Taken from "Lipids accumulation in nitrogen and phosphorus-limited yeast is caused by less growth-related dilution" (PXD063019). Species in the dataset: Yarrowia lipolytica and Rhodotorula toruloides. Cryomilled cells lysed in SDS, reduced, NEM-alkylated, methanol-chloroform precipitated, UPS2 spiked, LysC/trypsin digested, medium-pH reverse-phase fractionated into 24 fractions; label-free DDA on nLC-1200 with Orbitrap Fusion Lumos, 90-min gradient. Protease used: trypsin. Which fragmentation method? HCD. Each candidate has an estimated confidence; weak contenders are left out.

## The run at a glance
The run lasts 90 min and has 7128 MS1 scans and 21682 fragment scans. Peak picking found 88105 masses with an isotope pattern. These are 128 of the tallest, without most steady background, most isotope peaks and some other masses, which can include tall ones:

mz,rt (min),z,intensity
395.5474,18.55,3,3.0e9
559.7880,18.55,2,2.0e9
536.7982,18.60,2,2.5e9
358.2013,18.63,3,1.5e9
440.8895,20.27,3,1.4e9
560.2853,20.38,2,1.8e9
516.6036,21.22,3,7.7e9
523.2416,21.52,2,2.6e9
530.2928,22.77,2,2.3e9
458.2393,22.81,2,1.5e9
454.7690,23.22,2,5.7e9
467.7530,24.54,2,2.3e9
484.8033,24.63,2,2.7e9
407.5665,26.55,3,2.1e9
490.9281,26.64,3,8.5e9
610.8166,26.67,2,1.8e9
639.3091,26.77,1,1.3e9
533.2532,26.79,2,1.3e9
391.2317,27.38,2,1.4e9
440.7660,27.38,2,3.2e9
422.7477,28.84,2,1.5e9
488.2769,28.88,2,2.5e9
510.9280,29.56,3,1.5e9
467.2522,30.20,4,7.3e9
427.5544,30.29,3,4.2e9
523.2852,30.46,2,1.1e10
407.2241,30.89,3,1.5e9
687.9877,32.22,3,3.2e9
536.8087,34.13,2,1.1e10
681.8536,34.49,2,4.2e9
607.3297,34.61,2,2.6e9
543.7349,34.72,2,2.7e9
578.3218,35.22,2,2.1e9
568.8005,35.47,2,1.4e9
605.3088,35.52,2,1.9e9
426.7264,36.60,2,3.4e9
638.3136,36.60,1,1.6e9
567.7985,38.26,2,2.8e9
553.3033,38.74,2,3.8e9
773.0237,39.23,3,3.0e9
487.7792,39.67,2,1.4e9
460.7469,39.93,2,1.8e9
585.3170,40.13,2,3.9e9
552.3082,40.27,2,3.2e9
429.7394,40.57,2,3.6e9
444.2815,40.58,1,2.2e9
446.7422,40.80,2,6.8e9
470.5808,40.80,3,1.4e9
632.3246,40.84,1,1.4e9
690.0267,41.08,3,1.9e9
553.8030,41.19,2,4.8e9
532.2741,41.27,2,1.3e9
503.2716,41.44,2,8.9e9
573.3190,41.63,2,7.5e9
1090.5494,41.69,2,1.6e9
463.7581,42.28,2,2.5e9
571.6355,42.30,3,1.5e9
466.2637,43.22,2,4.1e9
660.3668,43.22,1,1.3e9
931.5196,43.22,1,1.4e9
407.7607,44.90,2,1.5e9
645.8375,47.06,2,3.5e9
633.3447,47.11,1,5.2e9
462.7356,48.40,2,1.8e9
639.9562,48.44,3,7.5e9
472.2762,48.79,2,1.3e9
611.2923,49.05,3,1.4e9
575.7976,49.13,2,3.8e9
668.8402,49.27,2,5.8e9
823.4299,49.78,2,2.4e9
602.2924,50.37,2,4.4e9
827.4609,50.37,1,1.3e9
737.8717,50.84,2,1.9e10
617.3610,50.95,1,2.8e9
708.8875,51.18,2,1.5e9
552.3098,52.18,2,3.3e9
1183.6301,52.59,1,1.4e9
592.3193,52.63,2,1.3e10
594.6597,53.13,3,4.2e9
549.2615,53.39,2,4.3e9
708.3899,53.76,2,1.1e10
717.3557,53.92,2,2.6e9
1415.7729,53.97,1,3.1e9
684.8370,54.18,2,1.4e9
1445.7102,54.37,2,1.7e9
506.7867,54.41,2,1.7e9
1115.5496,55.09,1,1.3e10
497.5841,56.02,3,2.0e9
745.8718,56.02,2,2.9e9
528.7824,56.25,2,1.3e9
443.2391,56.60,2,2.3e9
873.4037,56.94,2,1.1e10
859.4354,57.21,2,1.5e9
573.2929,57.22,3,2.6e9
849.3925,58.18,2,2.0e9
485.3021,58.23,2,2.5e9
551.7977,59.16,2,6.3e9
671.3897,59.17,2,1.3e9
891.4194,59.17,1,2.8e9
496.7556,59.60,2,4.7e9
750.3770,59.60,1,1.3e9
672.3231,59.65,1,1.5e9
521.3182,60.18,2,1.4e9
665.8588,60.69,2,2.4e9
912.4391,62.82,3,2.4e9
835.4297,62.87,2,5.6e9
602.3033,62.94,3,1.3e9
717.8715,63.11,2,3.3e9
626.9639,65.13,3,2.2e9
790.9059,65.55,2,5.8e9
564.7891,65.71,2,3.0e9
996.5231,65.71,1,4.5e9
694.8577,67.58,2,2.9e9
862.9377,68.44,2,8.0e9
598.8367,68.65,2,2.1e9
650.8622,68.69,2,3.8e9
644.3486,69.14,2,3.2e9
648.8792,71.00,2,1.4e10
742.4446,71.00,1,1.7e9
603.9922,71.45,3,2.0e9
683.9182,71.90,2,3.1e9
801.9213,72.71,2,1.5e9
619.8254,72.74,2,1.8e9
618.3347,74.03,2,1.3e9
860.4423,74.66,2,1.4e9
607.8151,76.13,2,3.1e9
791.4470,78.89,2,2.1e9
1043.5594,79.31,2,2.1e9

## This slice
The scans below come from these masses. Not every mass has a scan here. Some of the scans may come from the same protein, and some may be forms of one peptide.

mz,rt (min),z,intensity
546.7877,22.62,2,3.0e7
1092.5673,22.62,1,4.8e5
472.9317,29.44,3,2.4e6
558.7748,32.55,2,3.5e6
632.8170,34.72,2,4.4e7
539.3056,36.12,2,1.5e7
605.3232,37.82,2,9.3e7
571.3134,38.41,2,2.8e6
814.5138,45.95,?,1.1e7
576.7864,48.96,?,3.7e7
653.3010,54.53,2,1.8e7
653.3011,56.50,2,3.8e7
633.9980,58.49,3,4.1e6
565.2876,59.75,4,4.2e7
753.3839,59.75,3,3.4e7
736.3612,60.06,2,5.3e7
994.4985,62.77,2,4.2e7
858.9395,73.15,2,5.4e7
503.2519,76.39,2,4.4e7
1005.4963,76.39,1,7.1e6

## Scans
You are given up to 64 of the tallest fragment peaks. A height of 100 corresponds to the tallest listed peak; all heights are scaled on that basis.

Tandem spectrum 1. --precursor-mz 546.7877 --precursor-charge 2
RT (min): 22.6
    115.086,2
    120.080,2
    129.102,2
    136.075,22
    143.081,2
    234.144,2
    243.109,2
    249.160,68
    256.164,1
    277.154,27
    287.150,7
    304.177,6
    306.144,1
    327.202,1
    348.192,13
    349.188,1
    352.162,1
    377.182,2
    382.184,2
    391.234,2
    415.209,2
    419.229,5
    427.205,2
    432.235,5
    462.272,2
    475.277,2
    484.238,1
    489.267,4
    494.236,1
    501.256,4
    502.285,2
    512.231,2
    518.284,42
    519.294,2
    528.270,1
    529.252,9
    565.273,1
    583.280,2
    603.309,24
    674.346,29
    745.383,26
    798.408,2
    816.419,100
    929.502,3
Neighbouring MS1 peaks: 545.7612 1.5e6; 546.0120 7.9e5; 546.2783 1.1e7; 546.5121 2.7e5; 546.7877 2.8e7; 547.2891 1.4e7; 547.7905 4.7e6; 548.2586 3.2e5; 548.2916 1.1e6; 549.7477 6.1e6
Hits: {"YIAAAGGPSASK": "confident, 99%"}
Matched peaks:
- 234.14: y2
- 489.27: y5
- 603.31: y7
- 674.35: y8
- 745.38: y9
- 816.42: y10
- 929.50: y11
- 277.15: b2
- 348.19: b3
- 419.23: b4
- 129.10: y1-H2O
- 798.41: y10-H2O
- 249.16: a2
- 391.23: a4
- 115.09: AA-CO internal
- 143.08: AA internal
- 256.16: IAA internal
- 327.20: IAAA internal
- 136.08: immonium Y

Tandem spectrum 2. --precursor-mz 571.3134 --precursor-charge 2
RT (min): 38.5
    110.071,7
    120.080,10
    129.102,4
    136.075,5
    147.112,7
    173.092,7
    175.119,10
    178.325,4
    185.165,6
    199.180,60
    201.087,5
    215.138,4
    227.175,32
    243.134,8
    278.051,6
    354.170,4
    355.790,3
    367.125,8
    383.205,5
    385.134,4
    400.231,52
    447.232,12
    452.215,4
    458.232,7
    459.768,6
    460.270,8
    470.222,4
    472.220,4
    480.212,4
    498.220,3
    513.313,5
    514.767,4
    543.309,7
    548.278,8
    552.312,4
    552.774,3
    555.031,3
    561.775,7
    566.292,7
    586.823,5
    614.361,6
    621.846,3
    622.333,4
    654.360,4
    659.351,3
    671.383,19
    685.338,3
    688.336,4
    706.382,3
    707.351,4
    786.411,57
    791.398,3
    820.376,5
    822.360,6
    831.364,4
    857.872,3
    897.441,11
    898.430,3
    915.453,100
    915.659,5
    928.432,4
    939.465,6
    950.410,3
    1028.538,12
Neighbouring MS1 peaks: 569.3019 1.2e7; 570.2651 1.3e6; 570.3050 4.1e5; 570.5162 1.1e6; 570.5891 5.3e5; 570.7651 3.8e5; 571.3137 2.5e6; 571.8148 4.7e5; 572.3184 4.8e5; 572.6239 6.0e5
Hits: {"ILEDGTIPQR": "confident, 99%"}
Matched peaks:
- 175.12: y1
- 400.23: y3
- 513.31: y4
- 614.36: y5
- 671.38: y6
- 786.41: y7
- 915.45: y8
- 458.23: y8(2+)
- 1028.54: y9
- 514.77: y9(2+)
- 227.18: b2
- 383.21: y3-NH3
- 654.36: y6-NH3
- 897.44: y8-H2O
- 898.43: y8-NH3
- 199.18: a2
- 215.14: TI internal
- 243.13: LE internal

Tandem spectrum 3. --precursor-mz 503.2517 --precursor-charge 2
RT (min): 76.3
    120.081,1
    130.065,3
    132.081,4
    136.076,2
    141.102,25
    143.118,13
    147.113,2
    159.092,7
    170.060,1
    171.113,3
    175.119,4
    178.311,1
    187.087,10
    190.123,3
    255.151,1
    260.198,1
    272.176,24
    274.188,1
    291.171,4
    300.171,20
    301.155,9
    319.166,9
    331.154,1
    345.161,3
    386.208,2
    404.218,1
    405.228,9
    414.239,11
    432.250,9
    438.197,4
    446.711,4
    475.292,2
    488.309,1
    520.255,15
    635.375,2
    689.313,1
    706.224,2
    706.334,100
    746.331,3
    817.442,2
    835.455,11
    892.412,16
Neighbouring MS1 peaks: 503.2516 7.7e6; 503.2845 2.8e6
Hits: {"LWWDMVR": "confident, 99%"}
Matched peaks:
- 175.12: y1
- 274.19: y2
- 405.23: y3
- 520.26: y4
- 706.33: y5
- 892.41: y6
- 446.71: y6(2+)
- 300.17: b2
- 689.31: y5-NH3
- 345.16: y5-NH3(2+)
- 438.20: y6-NH3(2+)
- 272.18: a2
- 159.09: immonium W

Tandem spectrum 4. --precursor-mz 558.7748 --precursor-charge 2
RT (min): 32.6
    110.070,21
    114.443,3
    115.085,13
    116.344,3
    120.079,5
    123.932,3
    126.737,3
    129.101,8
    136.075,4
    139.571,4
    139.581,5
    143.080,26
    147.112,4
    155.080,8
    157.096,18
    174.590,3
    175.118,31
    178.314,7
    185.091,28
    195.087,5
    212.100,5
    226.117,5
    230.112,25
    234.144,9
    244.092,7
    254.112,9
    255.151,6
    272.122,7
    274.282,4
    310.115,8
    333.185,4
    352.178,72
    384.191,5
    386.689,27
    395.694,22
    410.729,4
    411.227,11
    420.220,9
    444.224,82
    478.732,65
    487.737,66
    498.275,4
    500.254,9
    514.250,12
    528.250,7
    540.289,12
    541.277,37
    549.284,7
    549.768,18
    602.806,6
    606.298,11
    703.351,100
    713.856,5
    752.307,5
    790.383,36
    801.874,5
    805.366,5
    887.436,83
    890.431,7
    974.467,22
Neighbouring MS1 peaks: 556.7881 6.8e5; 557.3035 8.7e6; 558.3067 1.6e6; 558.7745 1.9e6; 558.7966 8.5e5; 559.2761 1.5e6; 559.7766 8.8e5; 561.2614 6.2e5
Hits: {"AASPSPWSSAR": "confident, 99%"}
Matched peaks:
- 175.12: y1
- 333.19: y3
- 420.22: y4
- 606.30: y5
- 703.35: y6
- 352.18: y6(2+)
- 790.38: y7
- 395.69: y7(2+)
- 887.44: y8
- 444.22: y8(2+)
- 974.47: y9
- 487.74: y9(2+)
- 143.08: b2
- 230.11: b3
- 386.69: y7-H2O(2+)
- 478.73: y9-H2O(2+)
- 514.25: y10-H2O(2+)
- 212.10: b3-H2O
- 115.09: a2
- 549.77: precursor-H2O(2+)
- 157.10: SP-CO internal
- 185.09: SP internal
- 254.11: SPS-H2O internal
- 272.12: SPS internal

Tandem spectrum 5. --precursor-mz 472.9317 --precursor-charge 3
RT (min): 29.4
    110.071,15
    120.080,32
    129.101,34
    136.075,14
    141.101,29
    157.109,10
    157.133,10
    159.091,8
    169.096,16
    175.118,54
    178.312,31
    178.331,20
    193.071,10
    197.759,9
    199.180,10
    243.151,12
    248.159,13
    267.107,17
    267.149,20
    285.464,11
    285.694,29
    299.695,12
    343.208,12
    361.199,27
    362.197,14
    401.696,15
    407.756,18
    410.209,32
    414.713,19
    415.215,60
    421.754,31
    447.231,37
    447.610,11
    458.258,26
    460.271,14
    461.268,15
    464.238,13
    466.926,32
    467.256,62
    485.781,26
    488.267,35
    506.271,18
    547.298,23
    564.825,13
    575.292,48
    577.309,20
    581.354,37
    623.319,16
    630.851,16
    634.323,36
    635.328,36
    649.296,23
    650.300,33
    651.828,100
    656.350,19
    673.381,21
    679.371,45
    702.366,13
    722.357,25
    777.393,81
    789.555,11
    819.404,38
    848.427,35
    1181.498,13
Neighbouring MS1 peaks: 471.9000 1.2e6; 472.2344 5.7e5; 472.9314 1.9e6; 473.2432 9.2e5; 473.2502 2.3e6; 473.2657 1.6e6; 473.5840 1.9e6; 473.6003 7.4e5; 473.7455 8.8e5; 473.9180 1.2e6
Hits: {"RRATLPFQASNR": "confident, 99%"}
Matched peaks:
- 175.12: y1
- 447.23: y4
- 575.29: y5
- 722.36: y6
- 819.40: y7
- 410.21: y7(2+)
- 630.85: y11(2+)
- 157.11: b2(2+)
- 243.15: b4(2+)
- 299.70: b5(2+)
- 421.75: b7(2+)
- 485.78: b8(2+)
- 564.83: b10(2+)
- 401.70: y7-NH3(2+)
- 581.35: b5-NH3
- 466.93: precursor-H2O(3+)
- 467.26: precursor-NH3(3+)
- 120.08: immonium F
Looks chimeric with: RTVMPAGQAYPAR [z=3] - y3 343.21, b4 488.27, y4 506.27, y5 577.31

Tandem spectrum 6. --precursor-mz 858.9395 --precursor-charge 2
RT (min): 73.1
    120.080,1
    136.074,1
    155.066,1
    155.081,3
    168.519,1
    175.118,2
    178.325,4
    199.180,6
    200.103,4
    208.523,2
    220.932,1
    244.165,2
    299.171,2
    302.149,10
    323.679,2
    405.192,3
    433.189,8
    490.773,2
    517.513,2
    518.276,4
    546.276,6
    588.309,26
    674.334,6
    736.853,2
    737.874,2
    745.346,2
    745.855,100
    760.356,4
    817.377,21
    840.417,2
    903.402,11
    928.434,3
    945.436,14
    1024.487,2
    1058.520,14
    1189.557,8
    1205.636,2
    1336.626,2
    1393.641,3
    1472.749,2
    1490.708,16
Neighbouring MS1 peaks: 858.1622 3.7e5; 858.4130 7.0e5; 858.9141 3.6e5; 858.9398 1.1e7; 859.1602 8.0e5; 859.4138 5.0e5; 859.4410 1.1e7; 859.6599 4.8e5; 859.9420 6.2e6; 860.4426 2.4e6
Hits: {"LIPGFMLQGGDPTGTGR": "confident, 99%"}
Matched peaks:
- 175.12: y1
- 588.31: y6
- 760.36: y8
- 817.38: y9
- 945.44: y10
- 1058.52: y11
- 1189.56: y12
- 1336.63: y13
- 1393.64: y14
- 1490.71: y15
- 745.86: y15(2+)
- 736.85: y15-H2O(2+)
- 199.18: a2
- 155.08: PG internal
- 299.17: LQG internal
- 302.15: PGF internal
- 433.19: PGFM internal
- 546.28: PGFML internal
- 674.33: PGFMLQ internal
- 120.08: immonium F

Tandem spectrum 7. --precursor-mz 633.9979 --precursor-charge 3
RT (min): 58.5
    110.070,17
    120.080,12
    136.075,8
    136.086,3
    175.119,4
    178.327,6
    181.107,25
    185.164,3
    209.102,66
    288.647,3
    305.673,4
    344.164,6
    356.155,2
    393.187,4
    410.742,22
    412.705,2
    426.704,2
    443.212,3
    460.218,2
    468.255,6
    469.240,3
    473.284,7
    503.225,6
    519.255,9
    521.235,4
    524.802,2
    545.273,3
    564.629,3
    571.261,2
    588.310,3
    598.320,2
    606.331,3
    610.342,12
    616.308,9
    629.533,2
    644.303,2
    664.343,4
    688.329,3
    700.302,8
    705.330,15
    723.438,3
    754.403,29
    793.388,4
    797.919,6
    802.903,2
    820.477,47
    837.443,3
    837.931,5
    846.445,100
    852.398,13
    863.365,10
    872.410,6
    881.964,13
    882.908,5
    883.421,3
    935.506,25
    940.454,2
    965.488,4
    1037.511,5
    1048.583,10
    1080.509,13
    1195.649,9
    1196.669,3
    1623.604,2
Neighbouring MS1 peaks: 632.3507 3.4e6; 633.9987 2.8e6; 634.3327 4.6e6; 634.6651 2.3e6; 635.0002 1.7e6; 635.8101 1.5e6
Hits: {"HAPSPSQFIDPIHNIAR": "confident, 99%"}
Matched peaks:
- 175.12: y1
- 473.28: y4
- 610.34: y5
- 305.67: y5(2+)
- 820.48: y7
- 410.74: y7(2+)
- 935.51: y8
- 468.26: y8(2+)
- 1048.58: y9
- 524.80: y9(2+)
- 1195.65: y10
- 754.40: y13(2+)
- 797.92: y14(2+)
- 846.45: y15(2+)
- 564.63: y15(3+)
- 881.96: y16(2+)
- 588.31: y16(3+)
- 209.10: b2
- 393.19: b4
- 705.33: b7
- 852.40: b8
- 426.70: b8(2+)
- 965.49: b9
- 1080.51: b10
- 837.44: y15-H2O(2+)
- 837.93: y15-NH3(2+)
- 344.16: b7-H2O(2+)
- 181.11: a2
- 460.22: PSQF internal
- 644.30: PSPSQF internal
- 688.33: PSQFID internal
- 110.07: immonium H
- 120.08: immonium F

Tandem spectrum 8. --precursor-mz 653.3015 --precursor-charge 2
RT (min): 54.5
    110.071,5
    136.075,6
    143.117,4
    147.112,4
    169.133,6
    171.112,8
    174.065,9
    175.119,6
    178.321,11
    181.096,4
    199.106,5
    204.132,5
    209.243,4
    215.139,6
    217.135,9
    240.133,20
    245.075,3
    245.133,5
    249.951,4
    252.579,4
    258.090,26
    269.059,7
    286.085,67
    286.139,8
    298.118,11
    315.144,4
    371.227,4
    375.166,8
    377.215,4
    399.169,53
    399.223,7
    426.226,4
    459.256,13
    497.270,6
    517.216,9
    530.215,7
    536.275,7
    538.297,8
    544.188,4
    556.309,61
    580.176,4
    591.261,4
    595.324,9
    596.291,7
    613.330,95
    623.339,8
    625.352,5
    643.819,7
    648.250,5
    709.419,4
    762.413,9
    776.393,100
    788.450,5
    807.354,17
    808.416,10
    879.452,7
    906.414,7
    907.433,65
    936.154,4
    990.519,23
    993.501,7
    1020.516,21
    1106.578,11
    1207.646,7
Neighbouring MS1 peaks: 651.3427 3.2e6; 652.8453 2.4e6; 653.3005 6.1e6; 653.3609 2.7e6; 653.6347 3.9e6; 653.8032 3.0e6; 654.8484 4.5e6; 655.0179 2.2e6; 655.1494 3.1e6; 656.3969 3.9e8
Hits: {"GC(+125.05)LMYGPPGTGK": "confident, 99%"}
Matched peaks:
- 147.11: y1
- 204.13: y2
- 459.26: y5
- 556.31: y6
- 613.33: y7
- 776.39: y8
- 907.43: y9
- 1020.52: y10
- 286.09: b2
- 399.17: b3
- 530.22: b4
- 538.30: y6-H2O
- 595.32: y7-H2O
- 258.09: a2
- 217.14: LM-CO internal
- 245.13: LM internal
- 136.08: immonium Y

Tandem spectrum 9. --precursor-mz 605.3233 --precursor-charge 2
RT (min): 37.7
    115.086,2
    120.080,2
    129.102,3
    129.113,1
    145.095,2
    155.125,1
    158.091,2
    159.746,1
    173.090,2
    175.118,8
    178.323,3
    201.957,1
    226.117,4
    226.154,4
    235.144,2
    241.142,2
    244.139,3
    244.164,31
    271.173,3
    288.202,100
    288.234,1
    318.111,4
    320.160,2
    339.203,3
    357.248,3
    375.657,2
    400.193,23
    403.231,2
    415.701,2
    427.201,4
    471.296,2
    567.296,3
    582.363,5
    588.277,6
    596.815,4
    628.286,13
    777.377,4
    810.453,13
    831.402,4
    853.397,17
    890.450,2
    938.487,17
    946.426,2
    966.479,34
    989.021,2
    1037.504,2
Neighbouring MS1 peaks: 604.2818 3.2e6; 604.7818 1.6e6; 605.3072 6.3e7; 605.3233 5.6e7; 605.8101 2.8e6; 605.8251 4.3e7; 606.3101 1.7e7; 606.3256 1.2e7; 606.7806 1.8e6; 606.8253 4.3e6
Hits: {"RQDPMPQLPK": "fairly confident, 90%"}
Matched peaks:
- 244.16: y2
- 357.25: y3
- 582.36: y5
- 810.45: y7
- 400.19: b3
- 628.29: b5
- 853.40: b7
- 427.20: b7(2+)
- 966.48: b8
- 129.10: y1-H2O
- 226.15: y2-H2O
- 129.11: a1
- 938.49: a8
- 596.82: precursor-NH3(2+)
- 226.12: PQ internal
- 339.20: PQL internal
- 567.30: PMPQL internal

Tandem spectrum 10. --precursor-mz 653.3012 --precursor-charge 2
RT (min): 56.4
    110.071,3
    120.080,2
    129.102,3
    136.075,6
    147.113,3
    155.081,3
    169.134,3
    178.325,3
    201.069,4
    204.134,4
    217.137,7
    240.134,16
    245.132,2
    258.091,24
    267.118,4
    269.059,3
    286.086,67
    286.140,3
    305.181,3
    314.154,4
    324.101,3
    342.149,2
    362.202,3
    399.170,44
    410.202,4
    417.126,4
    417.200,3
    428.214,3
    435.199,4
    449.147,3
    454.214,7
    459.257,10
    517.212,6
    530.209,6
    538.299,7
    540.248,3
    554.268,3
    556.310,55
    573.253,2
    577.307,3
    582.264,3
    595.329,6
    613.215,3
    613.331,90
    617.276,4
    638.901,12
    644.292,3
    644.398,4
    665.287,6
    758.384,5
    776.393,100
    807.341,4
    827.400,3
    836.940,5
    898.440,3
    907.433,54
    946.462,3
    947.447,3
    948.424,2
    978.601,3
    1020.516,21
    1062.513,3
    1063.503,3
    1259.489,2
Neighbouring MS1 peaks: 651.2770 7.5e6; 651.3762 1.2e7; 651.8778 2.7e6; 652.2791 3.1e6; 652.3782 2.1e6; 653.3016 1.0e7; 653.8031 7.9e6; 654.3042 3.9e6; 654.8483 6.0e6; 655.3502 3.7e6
The same precursor as scan 8, but 2 min later. The peaks in common include scan 8's y1, y2, y5, y6, y7, y8, y9 and y10.
Hits: {"GC(+125.05)LMYGPPGTGK": "confident, 99%"}
Matched peaks:
- 147.11: y1
- 204.13: y2
- 305.18: y3
- 362.20: y4
- 459.26: y5
- 556.31: y6
- 613.33: y7
- 776.39: y8
- 907.43: y9
- 1020.52: y10
- 286.09: b2
- 399.17: b3
- 530.21: b4
- 129.10: y1-H2O
- 538.30: y6-H2O
- 758.38: y8-H2O
- 258.09: a2
- 644.29: precursor-H2O(2+)
- 155.08: GP internal
- 217.14: LM-CO internal
- 245.13: LM internal
- 314.15: C(+125.05)L-CO internal
- 342.15: C(+125.05)L internal
- 410.20: PPGTG internal
- 136.08: immonium Y

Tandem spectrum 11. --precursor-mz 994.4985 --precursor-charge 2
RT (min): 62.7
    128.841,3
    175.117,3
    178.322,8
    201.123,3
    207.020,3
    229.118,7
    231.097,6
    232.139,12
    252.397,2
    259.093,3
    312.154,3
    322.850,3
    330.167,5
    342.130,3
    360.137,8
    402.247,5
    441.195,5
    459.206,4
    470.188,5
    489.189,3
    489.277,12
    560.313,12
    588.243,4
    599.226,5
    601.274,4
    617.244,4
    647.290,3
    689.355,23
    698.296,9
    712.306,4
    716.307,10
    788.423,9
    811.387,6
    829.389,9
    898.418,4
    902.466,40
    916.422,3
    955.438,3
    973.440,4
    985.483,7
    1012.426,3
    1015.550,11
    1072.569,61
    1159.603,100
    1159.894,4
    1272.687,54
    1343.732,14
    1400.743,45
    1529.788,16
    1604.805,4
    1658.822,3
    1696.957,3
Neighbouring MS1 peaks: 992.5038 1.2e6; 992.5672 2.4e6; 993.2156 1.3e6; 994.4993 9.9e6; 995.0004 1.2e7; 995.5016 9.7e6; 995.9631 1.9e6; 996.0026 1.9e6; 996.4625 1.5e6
Hits: {"VETEEGALSGINVEASGIGR": "confident, 99%"}
Matched peaks:
- 175.12: y1
- 232.14: y2
- 402.25: y4
- 489.28: y5
- 560.31: y6
- 689.36: y7
- 788.42: y8
- 902.47: y9
- 1015.55: y10
- 1072.57: y11
- 1159.60: y12
- 1272.69: y13
- 1343.73: y14
- 1400.74: y15
- 1529.79: y16
- 1658.82: y17
- 229.12: b2
- 330.17: b3
- 459.21: b4
- 588.24: b5
- 716.31: b7
- 829.39: b8
- 916.42: b9
- 973.44: b10
- 312.15: b3-H2O
- 441.20: b4-H2O
- 698.30: b7-H2O
- 811.39: b8-H2O
- 898.42: b9-H2O
- 955.44: b10-H2O
- 201.12: a2
- 985.48: precursor-H2O(2+)
- 231.10: ET internal
- 259.09: EE internal
- 342.13: ETE-H2O internal
- 360.14: ETE internal

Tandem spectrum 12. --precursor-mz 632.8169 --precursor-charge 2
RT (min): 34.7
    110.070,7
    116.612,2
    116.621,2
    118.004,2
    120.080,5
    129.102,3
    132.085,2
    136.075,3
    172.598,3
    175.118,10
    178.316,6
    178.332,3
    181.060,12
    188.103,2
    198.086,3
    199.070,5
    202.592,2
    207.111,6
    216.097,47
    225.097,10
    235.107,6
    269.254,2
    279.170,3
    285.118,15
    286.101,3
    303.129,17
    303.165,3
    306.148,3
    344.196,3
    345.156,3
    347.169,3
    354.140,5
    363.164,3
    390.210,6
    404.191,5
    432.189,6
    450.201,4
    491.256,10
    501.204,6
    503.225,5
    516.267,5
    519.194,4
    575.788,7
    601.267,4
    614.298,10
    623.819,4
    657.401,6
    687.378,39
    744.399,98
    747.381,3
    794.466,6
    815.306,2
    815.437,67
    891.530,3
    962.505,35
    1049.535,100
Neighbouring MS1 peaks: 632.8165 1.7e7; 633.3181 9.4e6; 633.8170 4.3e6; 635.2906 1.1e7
Hits: {"SQSFAGPVTSAGR": "confident, 99%"}
Matched peaks:
- 175.12: y1
- 390.21: y4
- 491.26: y5
- 687.38: y7
- 344.20: y7(2+)
- 744.40: y8
- 815.44: y9
- 962.51: y10
- 1049.54: y11
- 216.10: b2
- 303.13: b3
- 450.20: b4
- 516.27: y11-H2O(2+)
- 198.09: b2-H2O
- 199.07: b2-NH3
- 285.12: b3-H2O
- 286.10: b3-NH3
- 432.19: b4-H2O
- 503.23: b5-H2O
- 188.10: a2
- 623.82: precursor-H2O(2+)
- 207.11: SF-CO internal
- 235.11: SF internal
- 345.16: QSF-H2O internal
- 363.16: QSF internal
- 120.08: immonium F

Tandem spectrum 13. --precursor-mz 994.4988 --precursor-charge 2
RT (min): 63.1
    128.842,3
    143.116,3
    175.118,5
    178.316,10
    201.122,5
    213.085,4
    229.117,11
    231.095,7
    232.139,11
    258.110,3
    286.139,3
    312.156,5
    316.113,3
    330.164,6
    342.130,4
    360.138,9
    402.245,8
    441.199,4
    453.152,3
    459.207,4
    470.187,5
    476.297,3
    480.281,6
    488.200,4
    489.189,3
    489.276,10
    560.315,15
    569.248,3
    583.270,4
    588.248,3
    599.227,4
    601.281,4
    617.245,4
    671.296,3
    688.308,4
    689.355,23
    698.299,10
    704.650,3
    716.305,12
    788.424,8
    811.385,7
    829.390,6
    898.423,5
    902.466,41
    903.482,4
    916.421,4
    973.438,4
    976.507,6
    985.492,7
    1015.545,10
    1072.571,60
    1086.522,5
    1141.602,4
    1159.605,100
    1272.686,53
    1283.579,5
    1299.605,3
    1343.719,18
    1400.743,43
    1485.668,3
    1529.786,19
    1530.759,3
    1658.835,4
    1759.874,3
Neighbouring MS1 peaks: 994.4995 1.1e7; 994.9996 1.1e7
Same precursor as scan 11 and at about the same time. Recurring here: that scan's y10, y11, y12, y13, y14, y15, y16 and y17.
Hits: {"VETEEGALSGINVEASGIGR": "confident, 99%"}
Matched peaks:
- 175.12: y1
- 232.14: y2
- 402.25: y4
- 489.28: y5
- 560.32: y6
- 689.36: y7
- 788.42: y8
- 902.47: y9
- 1015.55: y10
- 1072.57: y11
- 1159.61: y12
- 1272.69: y13
- 1343.72: y14
- 1400.74: y15
- 1529.79: y16
- 1658.84: y17
- 1759.87: y18
- 229.12: b2
- 330.16: b3
- 459.21: b4
- 588.25: b5
- 716.31: b7
- 829.39: b8
- 916.42: b9
- 973.44: b10
- 1086.52: b11
- 312.16: b3-H2O
- 441.20: b4-H2O
- 698.30: b7-H2O
- 811.39: b8-H2O
- 201.12: a2
- 688.31: a7
- 985.49: precursor-H2O(2+)
- 213.09: ET-H2O internal
- 231.10: ET internal
- 316.11: EEG internal
- 342.13: ETE-H2O internal
- 360.14: ETE internal

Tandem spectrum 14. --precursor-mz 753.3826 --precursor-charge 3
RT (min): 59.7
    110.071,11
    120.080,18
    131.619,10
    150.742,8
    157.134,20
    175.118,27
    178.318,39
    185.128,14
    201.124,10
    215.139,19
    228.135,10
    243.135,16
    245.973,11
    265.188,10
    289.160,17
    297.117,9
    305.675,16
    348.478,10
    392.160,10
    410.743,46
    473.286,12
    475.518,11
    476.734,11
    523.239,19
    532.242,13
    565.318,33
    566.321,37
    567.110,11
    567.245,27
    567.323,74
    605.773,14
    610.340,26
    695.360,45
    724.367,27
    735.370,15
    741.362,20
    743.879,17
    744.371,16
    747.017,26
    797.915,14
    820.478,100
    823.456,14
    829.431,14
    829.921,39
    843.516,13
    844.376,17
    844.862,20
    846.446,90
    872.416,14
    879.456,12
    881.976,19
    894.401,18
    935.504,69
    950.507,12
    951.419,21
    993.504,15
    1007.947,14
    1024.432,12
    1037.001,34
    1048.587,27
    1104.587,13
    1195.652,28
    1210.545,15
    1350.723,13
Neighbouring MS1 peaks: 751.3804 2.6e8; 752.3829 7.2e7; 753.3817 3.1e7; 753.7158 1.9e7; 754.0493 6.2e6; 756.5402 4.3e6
Compared with scan 7, this peptide measures about 358.15 Da heavier. Shared peaks include that scan's y7, y7(2+), y8, y9, y10, y14(2+), y15(2+) and y16(2+). Shifted by that mass, divided by the ion's charge: scan 7's b2 to 567.25 (b6 here), b8 to 1210.55 (b12 here), b8(2+) to 605.77 (b12(2+) here).
Hits: {"SSPSHAPSPSQFIDPIHNIAR": "confident, 99%"}
Matched peaks:
- 175.12: y1
- 473.29: y4
- 610.34: y5
- 305.68: y5(2+)
- 820.48: y7
- 410.74: y7(2+)
- 935.50: y8
- 1048.59: y9
- 1195.65: y10
- 797.92: y14(2+)
- 846.45: y15(2+)
- 881.98: y16(2+)
- 950.51: y17(2+)
- 695.36: y19(3+)
- 724.37: y20(3+)
- 567.25: b6
- 532.24: b11(2+)
- 1210.55: b12
- 605.77: b12(2+)
- 523.24: b11-H2O(2+)
- 157.13: IA-CO internal
- 185.13: IA internal
- 228.14: NI internal
- 110.07: immonium H
- 120.08: immonium F

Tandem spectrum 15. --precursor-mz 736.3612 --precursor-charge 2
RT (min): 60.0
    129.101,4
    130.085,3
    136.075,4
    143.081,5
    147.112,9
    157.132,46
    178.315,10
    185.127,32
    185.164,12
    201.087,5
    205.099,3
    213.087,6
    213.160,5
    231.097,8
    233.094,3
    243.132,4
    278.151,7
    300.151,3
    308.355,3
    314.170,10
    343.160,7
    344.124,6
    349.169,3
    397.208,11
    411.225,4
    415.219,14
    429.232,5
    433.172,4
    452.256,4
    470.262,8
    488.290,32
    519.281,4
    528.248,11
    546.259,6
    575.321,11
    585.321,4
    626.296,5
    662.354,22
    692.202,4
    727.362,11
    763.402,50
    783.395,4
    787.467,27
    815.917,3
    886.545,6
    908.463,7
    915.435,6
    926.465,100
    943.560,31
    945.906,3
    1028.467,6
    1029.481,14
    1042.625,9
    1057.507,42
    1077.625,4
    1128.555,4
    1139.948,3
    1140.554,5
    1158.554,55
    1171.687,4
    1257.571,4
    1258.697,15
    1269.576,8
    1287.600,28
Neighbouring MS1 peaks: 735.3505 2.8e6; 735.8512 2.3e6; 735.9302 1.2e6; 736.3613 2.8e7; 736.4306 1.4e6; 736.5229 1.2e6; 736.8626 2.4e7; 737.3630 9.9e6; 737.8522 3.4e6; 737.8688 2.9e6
Hits: {"ALETMYTSSPLMK": "confident, 99%"}
Matched peaks:
- 147.11: y1
- 278.15: y2
- 488.29: y4
- 575.32: y5
- 662.35: y6
- 763.40: y7
- 926.47: y8
- 1057.51: y9
- 1158.55: y10
- 1287.60: y11
- 185.13: b2
- 314.17: b3
- 415.22: b4
- 546.26: b5
- 129.10: y1-H2O
- 130.09: y1-NH3
- 908.46: y8-H2O
- 1269.58: y11-H2O
- 397.21: b4-H2O
- 528.25: b5-H2O
- 157.13: a2
- 727.36: precursor-H2O(2+)
- 205.10: TM-CO internal
- 213.09: ET-H2O internal
- 231.10: ET internal
- 233.09: TM internal
- 243.13: LE internal
- 136.08: immonium Y

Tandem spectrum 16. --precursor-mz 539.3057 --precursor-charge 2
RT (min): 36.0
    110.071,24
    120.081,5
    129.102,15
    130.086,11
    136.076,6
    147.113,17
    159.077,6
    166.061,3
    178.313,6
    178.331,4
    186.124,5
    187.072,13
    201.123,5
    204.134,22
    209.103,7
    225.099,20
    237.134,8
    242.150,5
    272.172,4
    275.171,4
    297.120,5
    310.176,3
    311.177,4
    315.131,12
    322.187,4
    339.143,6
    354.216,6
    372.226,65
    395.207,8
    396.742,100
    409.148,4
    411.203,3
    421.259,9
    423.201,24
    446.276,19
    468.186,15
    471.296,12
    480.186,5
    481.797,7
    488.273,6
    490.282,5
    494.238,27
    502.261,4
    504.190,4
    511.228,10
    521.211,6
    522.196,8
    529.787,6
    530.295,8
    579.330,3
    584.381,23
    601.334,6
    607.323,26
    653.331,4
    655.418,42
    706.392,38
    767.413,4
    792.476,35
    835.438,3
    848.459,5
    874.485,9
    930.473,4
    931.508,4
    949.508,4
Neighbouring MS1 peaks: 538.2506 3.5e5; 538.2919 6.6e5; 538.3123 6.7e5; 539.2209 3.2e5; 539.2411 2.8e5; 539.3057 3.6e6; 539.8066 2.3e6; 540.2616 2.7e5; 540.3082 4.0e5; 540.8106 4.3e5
Hits: {"DAVHAIVPAGK": "confident, 99%"}
Matched peaks:
- 147.11: y1
- 204.13: y2
- 275.17: y3
- 372.23: y4
- 471.30: y5
- 584.38: y6
- 655.42: y7
- 792.48: y8
- 396.74: y8(2+)
- 446.28: y9(2+)
- 481.80: y10(2+)
- 187.07: b2
- 423.20: b4
- 494.24: b5
- 607.32: b6
- 706.39: b7
- 874.49: b9
- 931.51: b10
- 129.10: y1-H2O
- 130.09: y1-NH3
- 186.12: y2-H2O
- 354.22: y4-H2O
- 159.08: a2
- 395.21: a4
- 579.33: a6
- 209.10: HA internal
- 237.13: VH internal
- 322.19: HAI internal
- 421.26: VHAI internal
- 110.07: immonium H

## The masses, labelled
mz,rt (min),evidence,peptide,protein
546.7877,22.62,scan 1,YIAAAGGPSASK,Glycosyltransferase family 49 protein (A0A0K3CH86)
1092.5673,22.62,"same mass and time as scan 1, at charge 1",YIAAAGGPSASK,Glycosyltransferase family 49 protein (A0A0K3CH86)
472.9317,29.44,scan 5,RRATLPFQASNR,Uncharacterized protein (A0A0K3CP54)
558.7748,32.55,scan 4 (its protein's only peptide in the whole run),AASPSPWSSAR,Alpha-aminoadipate reductase (A0A511KK85) (rests on one peptide)
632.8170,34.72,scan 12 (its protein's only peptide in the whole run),SQSFAGPVTSAGR,Subtelomeric hrmA-associated cluster protein AFUB-079030/YDR124W-like helical bundle domain-containing protein (A0A0K3CI95) (rests on one peptide)
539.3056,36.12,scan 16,DAVHAIVPAGK,Uncharacterized protein (A0A0K3CP54)
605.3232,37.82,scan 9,RQDPMPQLPK,Mitogen-activated protein kinase (A0A2T0A9Q7)
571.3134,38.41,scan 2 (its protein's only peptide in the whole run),ILEDGTIPQR,L-arabinitol 4-dehydrogenase (A0A0K3CBI3) (rests on one peptide)
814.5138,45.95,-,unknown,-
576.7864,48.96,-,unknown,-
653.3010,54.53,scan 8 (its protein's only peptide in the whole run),GC(+125.05)LMYGPPGTGK,26S proteasome regulatory subunit 6A (A0A061BK70) (rests on one peptide)
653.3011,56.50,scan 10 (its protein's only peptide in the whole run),GC(+125.05)LMYGPPGTGK,26S proteasome regulatory subunit 6A (A0A061BK70) (rests on one peptide)
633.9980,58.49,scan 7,HAPSPSQFIDPIHNIAR,Mitogen-activated protein kinase (A0A2T0A9Q7)
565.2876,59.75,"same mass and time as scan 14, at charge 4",SSPSHAPSPSQFIDPIHNIAR,Mitogen-activated protein kinase (A0A2T0A9Q7)
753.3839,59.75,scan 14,SSPSHAPSPSQFIDPIHNIAR,Mitogen-activated protein kinase (A0A2T0A9Q7)
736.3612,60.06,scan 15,ALETMYTSSPLMK,Glycosyltransferase family 49 protein (A0A0K3CH86)
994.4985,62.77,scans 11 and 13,VETEEGALSGINVEASGIGR,BY PROTMAP: gi|472581502|gb|EMS19236.1| peptidyl-prolyl cis-trans isomerase-like 2 [Rhodosporidium toruloides NP11] gi|647397046|emb|CDR39813.1| RHTO0S04e10000g1_1 [Rhodosporidium toruloides] (A0A0K3CBM7)
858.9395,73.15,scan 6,LIPGFMLQGGDPTGTGR,BY PROTMAP: gi|472581502|gb|EMS19236.1| peptidyl-prolyl cis-trans isomerase-like 2 [Rhodosporidium toruloides NP11] gi|647397046|emb|CDR39813.1| RHTO0S04e10000g1_1 [Rhodosporidium toruloides] (A0A0K3CBM7)
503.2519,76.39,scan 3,LWWDMVR,Uncharacterized protein (A0A0K3CP54)
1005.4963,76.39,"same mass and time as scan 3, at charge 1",LWWDMVR,Uncharacterized protein (A0A0K3CP54)

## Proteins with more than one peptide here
- Scans 1 and 15: 2 peptides of Glycosyltransferase family 49 protein (FGENESH: predicted gene_9.291, A0A0K3CH86). These scans cover residues 285-297 and 549-560 of its 569 residues.
- Scans 3, 5 and 16: 3 peptides of Uncharacterized protein (FGENESH: predicted gene_17.113, A0A0K3CP54). These scans cover residues 128-139, 432-442 and 697-703 of its 991 residues.
- Scans 6, 11 and 13: 2 peptides of BY PROTMAP: gi|472581502|gb|EMS19236.1| peptidyl-prolyl cis-trans isomerase-like 2 [Rhodosporidium toruloides NP11] gi|647397046|emb|CDR39813.1| RHTO0S04e10000g1_1 [Rhodosporidium toruloides] (FGENESH: predicted gene_1.407, A0A0K3CBM7). These scans cover residues 184-203 and 335-351 of its 571 residues.
- Scans 7, 9 and 14: 3 peptides of Mitogen-activated protein kinase (AAT19DRAFT_15052, A0A2T0A9Q7). These scans cover residues 8-28 and 412-421 of its 469 residues.